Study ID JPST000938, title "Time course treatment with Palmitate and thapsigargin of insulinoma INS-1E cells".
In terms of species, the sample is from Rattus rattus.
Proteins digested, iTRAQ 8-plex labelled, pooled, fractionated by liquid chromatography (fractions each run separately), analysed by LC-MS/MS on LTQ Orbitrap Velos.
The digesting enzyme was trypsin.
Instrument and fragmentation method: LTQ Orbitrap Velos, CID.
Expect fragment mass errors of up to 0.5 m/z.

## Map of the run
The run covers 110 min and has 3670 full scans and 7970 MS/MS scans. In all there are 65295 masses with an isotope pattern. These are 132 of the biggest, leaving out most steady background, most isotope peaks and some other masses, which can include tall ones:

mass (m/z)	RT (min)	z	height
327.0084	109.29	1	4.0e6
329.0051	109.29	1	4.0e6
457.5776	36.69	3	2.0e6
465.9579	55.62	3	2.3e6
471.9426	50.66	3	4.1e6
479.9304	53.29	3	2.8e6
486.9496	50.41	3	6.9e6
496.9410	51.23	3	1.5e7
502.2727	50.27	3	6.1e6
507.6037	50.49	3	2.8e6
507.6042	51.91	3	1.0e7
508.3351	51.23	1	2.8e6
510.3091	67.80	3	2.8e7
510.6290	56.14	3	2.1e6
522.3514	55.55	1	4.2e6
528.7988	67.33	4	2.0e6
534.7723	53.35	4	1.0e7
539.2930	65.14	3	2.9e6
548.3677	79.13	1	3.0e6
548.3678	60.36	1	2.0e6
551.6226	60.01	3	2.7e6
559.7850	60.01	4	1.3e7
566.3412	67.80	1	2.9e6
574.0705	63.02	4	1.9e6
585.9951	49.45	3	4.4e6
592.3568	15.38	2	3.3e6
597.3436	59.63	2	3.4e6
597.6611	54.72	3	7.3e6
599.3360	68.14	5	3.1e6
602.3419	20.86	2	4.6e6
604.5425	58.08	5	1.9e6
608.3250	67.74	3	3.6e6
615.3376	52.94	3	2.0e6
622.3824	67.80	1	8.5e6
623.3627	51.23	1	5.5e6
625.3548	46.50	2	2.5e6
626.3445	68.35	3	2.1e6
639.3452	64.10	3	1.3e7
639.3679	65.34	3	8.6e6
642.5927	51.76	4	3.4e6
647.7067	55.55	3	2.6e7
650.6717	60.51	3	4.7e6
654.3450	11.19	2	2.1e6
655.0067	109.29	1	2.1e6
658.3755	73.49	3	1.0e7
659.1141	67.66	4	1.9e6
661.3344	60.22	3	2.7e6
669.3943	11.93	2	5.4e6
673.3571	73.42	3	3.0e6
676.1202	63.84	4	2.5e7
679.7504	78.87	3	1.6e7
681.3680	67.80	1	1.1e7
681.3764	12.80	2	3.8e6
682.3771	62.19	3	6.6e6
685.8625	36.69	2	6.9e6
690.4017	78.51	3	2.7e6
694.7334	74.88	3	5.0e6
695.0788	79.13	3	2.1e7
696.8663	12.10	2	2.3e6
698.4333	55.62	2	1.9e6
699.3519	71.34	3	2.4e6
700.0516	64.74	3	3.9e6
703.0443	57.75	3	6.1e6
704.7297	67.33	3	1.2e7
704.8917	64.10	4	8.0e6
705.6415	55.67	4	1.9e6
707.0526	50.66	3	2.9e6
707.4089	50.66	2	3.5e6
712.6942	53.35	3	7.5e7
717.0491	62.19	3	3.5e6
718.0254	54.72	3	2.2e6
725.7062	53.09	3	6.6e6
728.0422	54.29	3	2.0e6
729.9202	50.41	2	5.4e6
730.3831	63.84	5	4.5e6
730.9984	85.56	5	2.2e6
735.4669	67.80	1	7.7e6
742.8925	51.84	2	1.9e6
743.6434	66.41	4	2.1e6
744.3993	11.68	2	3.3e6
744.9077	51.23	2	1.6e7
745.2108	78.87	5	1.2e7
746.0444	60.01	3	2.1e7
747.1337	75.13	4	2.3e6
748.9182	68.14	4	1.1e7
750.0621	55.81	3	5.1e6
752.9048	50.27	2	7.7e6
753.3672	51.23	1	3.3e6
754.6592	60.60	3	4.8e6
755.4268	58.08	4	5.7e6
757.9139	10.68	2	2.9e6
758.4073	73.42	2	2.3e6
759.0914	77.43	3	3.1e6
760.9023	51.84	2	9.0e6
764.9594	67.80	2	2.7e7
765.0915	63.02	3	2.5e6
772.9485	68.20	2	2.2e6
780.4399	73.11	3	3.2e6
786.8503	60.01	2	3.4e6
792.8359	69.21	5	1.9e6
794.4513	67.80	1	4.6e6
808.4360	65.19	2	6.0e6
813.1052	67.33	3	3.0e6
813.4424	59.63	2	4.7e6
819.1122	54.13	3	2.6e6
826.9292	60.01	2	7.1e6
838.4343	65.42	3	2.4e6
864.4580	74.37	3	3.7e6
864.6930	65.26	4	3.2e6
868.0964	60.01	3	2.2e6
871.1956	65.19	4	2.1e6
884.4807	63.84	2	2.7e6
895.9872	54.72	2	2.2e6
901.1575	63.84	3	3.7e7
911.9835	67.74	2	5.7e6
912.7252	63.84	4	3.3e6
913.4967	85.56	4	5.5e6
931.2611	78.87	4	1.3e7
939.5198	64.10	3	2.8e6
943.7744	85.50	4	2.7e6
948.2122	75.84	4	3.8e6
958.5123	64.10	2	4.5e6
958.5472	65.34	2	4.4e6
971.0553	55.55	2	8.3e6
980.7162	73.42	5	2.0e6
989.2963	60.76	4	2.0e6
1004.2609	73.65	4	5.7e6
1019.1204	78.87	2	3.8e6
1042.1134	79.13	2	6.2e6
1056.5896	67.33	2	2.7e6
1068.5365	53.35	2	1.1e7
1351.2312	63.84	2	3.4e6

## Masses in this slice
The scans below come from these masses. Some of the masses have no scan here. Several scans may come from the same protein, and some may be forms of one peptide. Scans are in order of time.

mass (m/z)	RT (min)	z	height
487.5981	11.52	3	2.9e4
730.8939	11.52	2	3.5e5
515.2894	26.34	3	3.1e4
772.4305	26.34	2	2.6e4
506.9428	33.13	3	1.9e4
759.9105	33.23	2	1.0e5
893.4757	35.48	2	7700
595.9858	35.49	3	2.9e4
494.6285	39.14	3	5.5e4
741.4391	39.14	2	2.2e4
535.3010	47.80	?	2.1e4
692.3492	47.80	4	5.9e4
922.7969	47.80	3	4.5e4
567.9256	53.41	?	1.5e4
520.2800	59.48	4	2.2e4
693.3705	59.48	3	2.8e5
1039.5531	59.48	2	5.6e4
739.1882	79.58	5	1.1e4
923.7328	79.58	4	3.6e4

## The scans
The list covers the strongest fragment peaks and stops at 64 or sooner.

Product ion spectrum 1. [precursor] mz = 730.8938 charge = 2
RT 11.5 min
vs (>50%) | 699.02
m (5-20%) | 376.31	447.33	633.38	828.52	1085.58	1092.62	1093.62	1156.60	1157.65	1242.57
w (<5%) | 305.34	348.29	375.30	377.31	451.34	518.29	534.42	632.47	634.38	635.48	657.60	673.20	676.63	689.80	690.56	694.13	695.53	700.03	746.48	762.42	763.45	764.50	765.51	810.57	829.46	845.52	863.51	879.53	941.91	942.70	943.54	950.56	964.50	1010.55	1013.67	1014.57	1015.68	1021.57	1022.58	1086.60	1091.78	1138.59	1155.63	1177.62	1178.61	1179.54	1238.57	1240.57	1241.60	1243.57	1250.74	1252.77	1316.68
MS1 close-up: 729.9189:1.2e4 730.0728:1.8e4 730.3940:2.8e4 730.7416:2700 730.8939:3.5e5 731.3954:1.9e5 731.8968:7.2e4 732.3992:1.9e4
Explained peaks:
376.31 → b1
377.31 → b1 M+1
447.33 → b2
451.34 → y1
518.29 → b3
633.38 → b4
634.38 → b4 M+1
762.42 → b5
763.45 → b5 M+1
828.52 → y4
829.46 → y4 M+1
943.54 → y5
1014.57 → y6
1015.68 → y6 M+1
1085.58 → y7
1086.60 → y7 M+1
Possible peptides:
- [iTRAQ8plex]-AAADETM[Oxidation]K[iTRAQ8plex] (99%)
From: Calcium/calmodulin-dependent protein kinase type IV (Camk4, P13234, Rattus norvegicus)

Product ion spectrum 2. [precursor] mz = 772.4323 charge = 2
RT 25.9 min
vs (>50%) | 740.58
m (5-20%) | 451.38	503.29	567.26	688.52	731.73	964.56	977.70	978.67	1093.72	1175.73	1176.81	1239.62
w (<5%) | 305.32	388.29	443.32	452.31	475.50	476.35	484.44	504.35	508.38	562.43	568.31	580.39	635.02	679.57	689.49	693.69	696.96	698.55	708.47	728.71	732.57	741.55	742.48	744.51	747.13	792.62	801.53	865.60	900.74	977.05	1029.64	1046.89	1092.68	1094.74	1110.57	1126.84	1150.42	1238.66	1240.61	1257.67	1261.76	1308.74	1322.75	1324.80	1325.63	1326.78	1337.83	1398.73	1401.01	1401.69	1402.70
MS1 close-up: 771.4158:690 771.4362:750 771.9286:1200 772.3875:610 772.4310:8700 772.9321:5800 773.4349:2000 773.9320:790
Explained peaks:
451.38 → y1
567.26 → b2
568.31 → b2 M+1
580.39 → y2
679.57 → y3
792.62 → y4
865.60 → b5
964.56 → b6
977.70 → y6
978.67 → y6 M+1
1092.68 → y7
1093.72 → b7
1094.74 → b7 M+1
Possible peptides:
- [iTRAQ8plex]-M[Oxidation]DGQLVEK[iTRAQ8plex] (99%)
From: Multiple inositol polyphosphate phosphatase 1 (Minpp1, O35217, Rattus norvegicus) (or a close relative)

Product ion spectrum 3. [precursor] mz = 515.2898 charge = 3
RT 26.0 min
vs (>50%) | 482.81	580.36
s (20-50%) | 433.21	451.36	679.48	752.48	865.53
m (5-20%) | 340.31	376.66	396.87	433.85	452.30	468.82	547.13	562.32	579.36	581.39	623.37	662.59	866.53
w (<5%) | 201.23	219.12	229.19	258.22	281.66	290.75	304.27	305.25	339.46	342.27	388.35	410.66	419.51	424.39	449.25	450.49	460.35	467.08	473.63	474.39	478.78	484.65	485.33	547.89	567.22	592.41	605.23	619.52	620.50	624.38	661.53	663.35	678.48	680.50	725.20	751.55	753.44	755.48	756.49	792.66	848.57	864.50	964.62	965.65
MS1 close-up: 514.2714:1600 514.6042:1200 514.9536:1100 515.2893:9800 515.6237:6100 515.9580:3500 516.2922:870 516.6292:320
Same neutral mass as scan 2, in a different charge state and at about the same time. The peaks in common include that scan's b5, b6, y1, y2, y3 and y4.
Explained peaks:
340.31 → y3²⁺
396.87 → y4²⁺
433.21 → b5²⁺
451.36 → y1
482.81 → b6²⁺
547.13 → y7²⁺
562.32 → y2-H2O
580.36 → y2
581.39 → y2 M+1
661.53 → y3-H2O
679.48 → y3
680.50 → y3 M+1
752.48 → b4
753.44 → b4 M+1
792.66 → y4
865.53 → b5
866.53 → b5 M+1
964.62 → b6
965.65 → b6 M+1
Possible peptides:
- [iTRAQ8plex]-M[Oxidation]DGQLVEK[iTRAQ8plex] (99%)
From: Multiple inositol polyphosphate phosphatase 1 (Minpp1, O35217, Rattus norvegicus) (or a close relative)

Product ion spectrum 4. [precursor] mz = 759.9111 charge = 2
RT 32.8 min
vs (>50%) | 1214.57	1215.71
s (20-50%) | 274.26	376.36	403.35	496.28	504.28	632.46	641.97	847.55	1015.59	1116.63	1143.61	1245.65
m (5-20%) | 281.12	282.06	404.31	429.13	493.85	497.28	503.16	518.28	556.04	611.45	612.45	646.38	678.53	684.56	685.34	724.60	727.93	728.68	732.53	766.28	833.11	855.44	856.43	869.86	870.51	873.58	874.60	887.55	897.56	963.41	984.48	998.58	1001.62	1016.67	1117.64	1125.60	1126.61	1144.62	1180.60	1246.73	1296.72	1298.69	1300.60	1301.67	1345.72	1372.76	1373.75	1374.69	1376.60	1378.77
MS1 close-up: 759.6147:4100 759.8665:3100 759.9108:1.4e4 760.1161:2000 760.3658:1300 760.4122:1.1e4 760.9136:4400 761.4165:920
Explained peaks:
274.26 → y2
376.36 → b1
403.35 → y3
404.31 → y3 M+1
504.28 → b2
518.28 → y4
632.46 → b3
646.38 → y5
732.53 → a4
870.51 → y7-NH3
873.58 → b5
874.60 → b5 M+1
887.55 → y7
998.58 → y8-NH3
1001.62 → b6
1015.59 → y8
1016.67 → y8 M+1
1116.63 → b7
1117.64 → b7 M+1
1125.60 → y9-H2O
1126.61 → y9-NH3
1143.61 → y9
1144.62 → y9 M+1
1245.65 → b8
1246.73 → b8 M+1
Possible peptides:
- [iTRAQ8plex]-AQQQLQDEVR (99%)
From: Mitotic arrest deficient 1 like 1 (Mad1l1, A0A8I6A596, Rattus norvegicus)

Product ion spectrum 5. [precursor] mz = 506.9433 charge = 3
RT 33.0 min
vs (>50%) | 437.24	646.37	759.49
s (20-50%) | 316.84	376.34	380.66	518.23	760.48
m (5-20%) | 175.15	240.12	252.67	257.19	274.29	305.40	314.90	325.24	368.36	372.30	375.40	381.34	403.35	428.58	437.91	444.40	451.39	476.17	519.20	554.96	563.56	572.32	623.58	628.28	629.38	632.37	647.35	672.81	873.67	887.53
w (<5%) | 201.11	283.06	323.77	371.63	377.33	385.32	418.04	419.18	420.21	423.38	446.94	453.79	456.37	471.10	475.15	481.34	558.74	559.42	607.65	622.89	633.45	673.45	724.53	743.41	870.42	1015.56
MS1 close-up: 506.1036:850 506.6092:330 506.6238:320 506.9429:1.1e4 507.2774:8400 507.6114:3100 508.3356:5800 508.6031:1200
The same neutral mass as scan 4, in a different charge state and at about the same time. Shared peaks include scan 4's b3, b5, y2, y3, y4, y5, y7 and y8.
Explained peaks:
175.15 → y1
257.19 → y2-NH3
274.29 → y2
316.84 → b3²⁺
323.77 → y5²⁺
376.34 → b1
377.33 → b1 M+1
380.66 → y6²⁺
385.32 → y3-H2O
403.35 → y3
428.58 → b5-H2O²⁺
437.24 → b5²⁺
444.40 → y7²⁺
518.23 → y4
519.20 → y4 M+1
572.32 → y9²⁺
623.58 → b8²⁺
632.37 → b3
633.45 → b3 M+1
646.37 → y5
647.35 → y5 M+1
672.81 → b9²⁺
743.41 → b4-NH3
759.49 → y6
873.67 → b5
887.53 → y7
1015.56 → y8
Possible peptides:
- [iTRAQ8plex]-AQQQLQDEVR (99%)
From: Mitotic arrest deficient 1 like 1 (Mad1l1, A0A8I6A596, Rattus norvegicus)

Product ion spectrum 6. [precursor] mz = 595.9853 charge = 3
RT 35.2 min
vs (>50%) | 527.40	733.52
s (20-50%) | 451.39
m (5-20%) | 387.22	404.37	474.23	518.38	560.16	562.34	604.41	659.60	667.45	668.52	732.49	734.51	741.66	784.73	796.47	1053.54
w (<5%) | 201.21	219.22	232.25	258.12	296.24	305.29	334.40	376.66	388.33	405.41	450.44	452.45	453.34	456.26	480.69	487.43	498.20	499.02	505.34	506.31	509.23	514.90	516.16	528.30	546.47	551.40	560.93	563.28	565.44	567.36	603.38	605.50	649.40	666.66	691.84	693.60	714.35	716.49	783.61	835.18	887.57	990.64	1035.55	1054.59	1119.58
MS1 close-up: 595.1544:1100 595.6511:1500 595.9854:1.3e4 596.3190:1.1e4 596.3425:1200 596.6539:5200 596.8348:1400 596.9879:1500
Explained peaks:
334.40 → y3²⁺
404.37 → b1
405.41 → b1 M+1
451.39 → y1
452.45 → y1 M+1
505.34 → b2
506.31 → b2 M+1
518.38 → y6-H2O²⁺
527.40 → y6²⁺
551.40 → b7-H2O²⁺
562.34 → y2-H2O
563.28 → y2-H2O M+1
604.41 → b3
605.50 → b3 M+1
649.40 → y3-H2O
659.60 → b9-H2O²⁺
667.45 → y3
691.84 → y9²⁺
733.52 → b4
734.51 → b4 M+1
796.47 → y4
990.64 → b6
1053.54 → y6
1054.59 → y6 M+1
1119.58 → b7
Possible peptides:
- [iTRAQ8plex]-VTVEPC[Carbamidomethyl]ESEK[iTRAQ8plex] (99%)
From: A-kinase anchoring protein 9 (Akap9, A0A0G2K548, Rattus norvegicus)

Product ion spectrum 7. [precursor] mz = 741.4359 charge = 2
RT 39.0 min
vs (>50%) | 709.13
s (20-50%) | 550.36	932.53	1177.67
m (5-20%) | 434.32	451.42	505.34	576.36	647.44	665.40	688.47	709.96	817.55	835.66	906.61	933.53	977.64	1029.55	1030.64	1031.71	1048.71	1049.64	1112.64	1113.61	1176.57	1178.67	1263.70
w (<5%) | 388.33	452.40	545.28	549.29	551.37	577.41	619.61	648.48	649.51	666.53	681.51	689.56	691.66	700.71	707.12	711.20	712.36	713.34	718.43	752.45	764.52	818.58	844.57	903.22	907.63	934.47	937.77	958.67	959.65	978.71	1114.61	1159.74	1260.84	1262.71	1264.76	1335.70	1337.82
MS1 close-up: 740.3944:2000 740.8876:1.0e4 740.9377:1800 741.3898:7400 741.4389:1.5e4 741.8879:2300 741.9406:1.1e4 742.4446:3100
Explained peaks:
434.32 → b1
451.42 → y1
452.40 → y1 M+1
505.34 → b2
550.36 → y2
551.37 → y2 M+1
576.36 → b3
577.41 → b3 M+1
647.44 → b4
665.40 → y3
666.53 → y3 M+1
718.43 → b5
764.52 → y4
817.55 → b6
835.66 → y5
906.61 → y6
907.63 → y6 M+1
932.53 → b7
933.53 → b7 M+1
977.64 → y7
978.71 → y7 M+1
1048.71 → y8
1049.64 → y8 M+1
Possible peptides:
- [iTRAQ8plex]-EAAAAVDVK[iTRAQ8plex] (90%)
From: Disco-interacting protein 2 homolog B (Dip2b, A0ABK0M0J6, Rattus norvegicus)

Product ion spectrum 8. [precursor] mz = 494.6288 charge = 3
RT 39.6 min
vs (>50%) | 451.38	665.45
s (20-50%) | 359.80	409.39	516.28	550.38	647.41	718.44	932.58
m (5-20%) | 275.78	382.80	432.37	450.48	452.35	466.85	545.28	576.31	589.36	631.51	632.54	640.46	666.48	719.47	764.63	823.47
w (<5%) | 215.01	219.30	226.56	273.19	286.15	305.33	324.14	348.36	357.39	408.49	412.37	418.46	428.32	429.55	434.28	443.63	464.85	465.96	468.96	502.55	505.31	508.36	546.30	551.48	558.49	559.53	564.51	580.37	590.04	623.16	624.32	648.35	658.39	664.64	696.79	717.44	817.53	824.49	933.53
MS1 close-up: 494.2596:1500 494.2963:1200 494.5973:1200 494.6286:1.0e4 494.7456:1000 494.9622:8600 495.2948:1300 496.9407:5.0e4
The same neutral mass as scan 7, at another charge. Shared peaks include scan 7's b3, b4, b5, b6, b7, y1, y2 and y3.
Explained peaks:
359.80 → b5²⁺
382.80 → y4²⁺
409.39 → b6²⁺
418.46 → y5²⁺
434.28 → b1
451.38 → y1
452.35 → y1 M+1
466.85 → b7²⁺
505.31 → b2
516.28 → b8²⁺
550.38 → y2
551.48 → y2 M+1
576.31 → b3
647.41 → b4
648.35 → b4 M+1
665.45 → y3
666.48 → y3 M+1
718.44 → b5
719.47 → b5 M+1
817.53 → b6
932.58 → b7
933.53 → b7 M+1
Possible peptides:
- [iTRAQ8plex]-EAAAAVDVK[iTRAQ8plex] (99%)
From: Disco-interacting protein 2 homolog B (Dip2b, A0ABK0M0J6, Rattus norvegicus)

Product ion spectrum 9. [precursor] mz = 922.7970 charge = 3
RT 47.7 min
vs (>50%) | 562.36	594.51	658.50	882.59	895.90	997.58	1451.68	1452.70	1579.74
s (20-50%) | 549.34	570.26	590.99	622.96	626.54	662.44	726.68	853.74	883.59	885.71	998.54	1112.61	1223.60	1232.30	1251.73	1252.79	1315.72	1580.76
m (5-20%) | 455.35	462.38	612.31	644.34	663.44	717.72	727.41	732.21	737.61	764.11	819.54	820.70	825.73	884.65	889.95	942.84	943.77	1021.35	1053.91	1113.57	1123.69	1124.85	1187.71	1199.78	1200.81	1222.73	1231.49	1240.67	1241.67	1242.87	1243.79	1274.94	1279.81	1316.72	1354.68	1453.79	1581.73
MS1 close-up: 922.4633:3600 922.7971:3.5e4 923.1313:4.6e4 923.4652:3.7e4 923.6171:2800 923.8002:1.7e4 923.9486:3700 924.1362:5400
Explained peaks:
462.38 → y4
549.34 → y5
594.51 → b5²⁺
622.96 → b6²⁺
658.50 → b7²⁺
662.44 → y6
663.44 → y6 M+1
726.68 → y13²⁺
737.61 → b1
764.11 → b9²⁺
882.59 → y8
883.59 → y8 M+1
885.71 → b11²⁺
997.58 → y9
998.54 → y9 M+1
1112.61 → y10
1113.57 → y10 M+1
1187.71 → b5
1223.60 → y11-NH3
1240.67 → y11
1241.67 → y11 M+1
1315.72 → b7
1316.72 → b7 M+1
1354.68 → y12
1451.68 → y13
1452.70 → y13 M+1
1579.74 → y15
1580.76 → y15 M+1
Possible peptides:
- [iTRAQ8plex]-K[iTRAQ8plex]TSM[Oxidation]DGAPNQDDGYLSLSSR (99%)
From: Neuron navigator 2 (Nav2, A0ABK0KW69, Rattus norvegicus)

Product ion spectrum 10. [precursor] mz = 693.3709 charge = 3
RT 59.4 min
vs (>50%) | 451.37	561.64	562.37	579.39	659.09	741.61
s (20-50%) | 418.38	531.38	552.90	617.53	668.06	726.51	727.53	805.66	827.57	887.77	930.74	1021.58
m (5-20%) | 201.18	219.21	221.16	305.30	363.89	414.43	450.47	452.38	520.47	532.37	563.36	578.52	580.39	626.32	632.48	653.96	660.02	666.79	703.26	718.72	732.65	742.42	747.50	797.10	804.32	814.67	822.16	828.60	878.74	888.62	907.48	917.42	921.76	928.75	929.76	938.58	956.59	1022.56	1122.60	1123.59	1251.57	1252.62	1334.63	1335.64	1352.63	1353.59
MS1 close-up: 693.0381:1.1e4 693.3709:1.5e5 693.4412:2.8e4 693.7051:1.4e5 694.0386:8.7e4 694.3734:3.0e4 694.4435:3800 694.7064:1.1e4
Explained peaks:
363.89 → y3²⁺
414.43 → y4²⁺
418.38 → b1
451.37 → y1
452.38 → y1 M+1
520.47 → y6-H2O²⁺
531.38 → b2
532.37 → b2 M+1
552.90 → b7-H2O²⁺
561.64 → b7²⁺
579.39 → y2
580.39 → y2 M+1
617.53 → b8-H2O²⁺
626.32 → b8²⁺
632.48 → b3
668.06 → b9-H2O²⁺
726.51 → y3
727.53 → y3 M+1
741.61 → b10-H2O²⁺
747.50 → b4
805.66 → b11-H2O²⁺
814.67 → b11²⁺
827.57 → y4
828.60 → y4 M+1
907.48 → b5
938.58 → y5-H2O
956.59 → y5
1021.58 → b6
1022.56 → b6 M+1
1122.60 → b7
1123.59 → b7 M+1
1251.57 → b8
1252.62 → b8 M+1
1334.63 → b9-H2O
1352.63 → b9
1353.59 → b9 M+1
Possible peptides:
- [iTRAQ8plex]-LLTDC[Carbamidomethyl]NTETFQK[iTRAQ8plex] (99%)
From: Vacuolar protein sorting-associated protein 53 homolog (Vps53, A6HGU5, Rattus norvegicus)

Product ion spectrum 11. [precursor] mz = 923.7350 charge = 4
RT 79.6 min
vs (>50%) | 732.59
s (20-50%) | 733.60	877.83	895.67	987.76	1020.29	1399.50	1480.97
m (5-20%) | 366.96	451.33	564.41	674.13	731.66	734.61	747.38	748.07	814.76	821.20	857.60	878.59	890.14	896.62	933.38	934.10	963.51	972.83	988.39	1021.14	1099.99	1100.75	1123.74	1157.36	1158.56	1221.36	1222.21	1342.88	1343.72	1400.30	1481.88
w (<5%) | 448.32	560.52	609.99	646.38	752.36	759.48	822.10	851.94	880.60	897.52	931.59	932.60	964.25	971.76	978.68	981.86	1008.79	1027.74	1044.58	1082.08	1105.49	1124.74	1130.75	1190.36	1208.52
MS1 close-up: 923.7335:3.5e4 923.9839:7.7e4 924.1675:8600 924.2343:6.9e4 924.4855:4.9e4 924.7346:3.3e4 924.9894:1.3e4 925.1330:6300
Explained peaks:
366.96 → y4²⁺
448.32 → y5²⁺
451.33 → y1
560.52 → b7²⁺
564.41 → y2
609.99 → b8²⁺
674.13 → b9²⁺
732.59 → y4
733.60 → y4 M+1
752.36 → b4
821.20 → b11²⁺
877.83 → b12²⁺
895.67 → y5
896.62 → y5 M+1
1008.79 → y6
1020.29 → b15²⁺
1123.74 → y7
1124.74 → y7 M+1
1157.36 → b17²⁺
1221.36 → b18²⁺
1342.88 → b20²⁺
1399.50 → b21²⁺
1480.97 → b22²⁺
Possible peptides:
- [iTRAQ8plex]-QGFDNPRVQFFIGDLC[Carbamidomethyl]NQQDLYPALK[iTRAQ8plex] (99%)
From: Sterol-4-alpha-carboxylate 3-dehydrogenase, decarboxylating (Nsdhl, Q5PPL3, Rattus norvegicus)

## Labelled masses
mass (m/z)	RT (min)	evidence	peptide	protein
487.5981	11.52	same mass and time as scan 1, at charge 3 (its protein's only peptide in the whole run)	[iTRAQ8plex]-AAADETM[Oxidation]K[iTRAQ8plex]	Camk4 (rests on one peptide)
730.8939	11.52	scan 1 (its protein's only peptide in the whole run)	[iTRAQ8plex]-AAADETM[Oxidation]K[iTRAQ8plex]	Camk4 (rests on one peptide)
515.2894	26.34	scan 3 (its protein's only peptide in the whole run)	[iTRAQ8plex]-M[Oxidation]DGQLVEK[iTRAQ8plex]	Minpp1 (or a close relative) (rests on one peptide)
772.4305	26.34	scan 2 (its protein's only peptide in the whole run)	[iTRAQ8plex]-M[Oxidation]DGQLVEK[iTRAQ8plex]	Minpp1 (or a close relative) (rests on one peptide)
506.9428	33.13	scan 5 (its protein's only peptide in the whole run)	[iTRAQ8plex]-AQQQLQDEVR	Mad1l1 (rests on one peptide)
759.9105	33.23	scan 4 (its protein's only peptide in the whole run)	[iTRAQ8plex]-AQQQLQDEVR	Mad1l1 (rests on one peptide)
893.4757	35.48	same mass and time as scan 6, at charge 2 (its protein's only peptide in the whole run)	[iTRAQ8plex]-VTVEPC[Carbamidomethyl]ESEK[iTRAQ8plex]	Akap9 (rests on one peptide)
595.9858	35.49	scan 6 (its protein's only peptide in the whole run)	[iTRAQ8plex]-VTVEPC[Carbamidomethyl]ESEK[iTRAQ8plex]	Akap9 (rests on one peptide)
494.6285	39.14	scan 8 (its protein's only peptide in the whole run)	[iTRAQ8plex]-EAAAAVDVK[iTRAQ8plex]	Dip2b (rests on one peptide)
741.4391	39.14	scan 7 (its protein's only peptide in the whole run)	[iTRAQ8plex]-EAAAAVDVK[iTRAQ8plex]	Dip2b (rests on one peptide)
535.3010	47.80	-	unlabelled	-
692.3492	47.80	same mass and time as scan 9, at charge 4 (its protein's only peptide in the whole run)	[iTRAQ8plex]-K[iTRAQ8plex]TSM[Oxidation]DGAPNQDDGYLSLSSR	Nav2 (rests on one peptide)
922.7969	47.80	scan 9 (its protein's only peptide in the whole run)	[iTRAQ8plex]-K[iTRAQ8plex]TSM[Oxidation]DGAPNQDDGYLSLSSR	Nav2 (rests on one peptide)
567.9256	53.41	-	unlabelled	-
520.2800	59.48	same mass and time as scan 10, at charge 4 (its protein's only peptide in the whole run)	[iTRAQ8plex]-LLTDC[Carbamidomethyl]NTETFQK[iTRAQ8plex]	Vps53 (rests on one peptide)
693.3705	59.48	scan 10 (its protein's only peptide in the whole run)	[iTRAQ8plex]-LLTDC[Carbamidomethyl]NTETFQK[iTRAQ8plex]	Vps53 (rests on one peptide)
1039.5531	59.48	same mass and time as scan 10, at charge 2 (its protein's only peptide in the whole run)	[iTRAQ8plex]-LLTDC[Carbamidomethyl]NTETFQK[iTRAQ8plex]	Vps53 (rests on one peptide)
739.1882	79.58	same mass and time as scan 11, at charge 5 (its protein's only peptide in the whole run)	[iTRAQ8plex]-QGFDNPRVQFFIGDLC[Carbamidomethyl]NQQDLYPALK[iTRAQ8plex]	Nsdhl (rests on one peptide)
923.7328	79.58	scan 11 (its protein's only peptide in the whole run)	[iTRAQ8plex]-QGFDNPRVQFFIGDLC[Carbamidomethyl]NQQDLYPALK[iTRAQ8plex]	Nsdhl (rests on one peptide)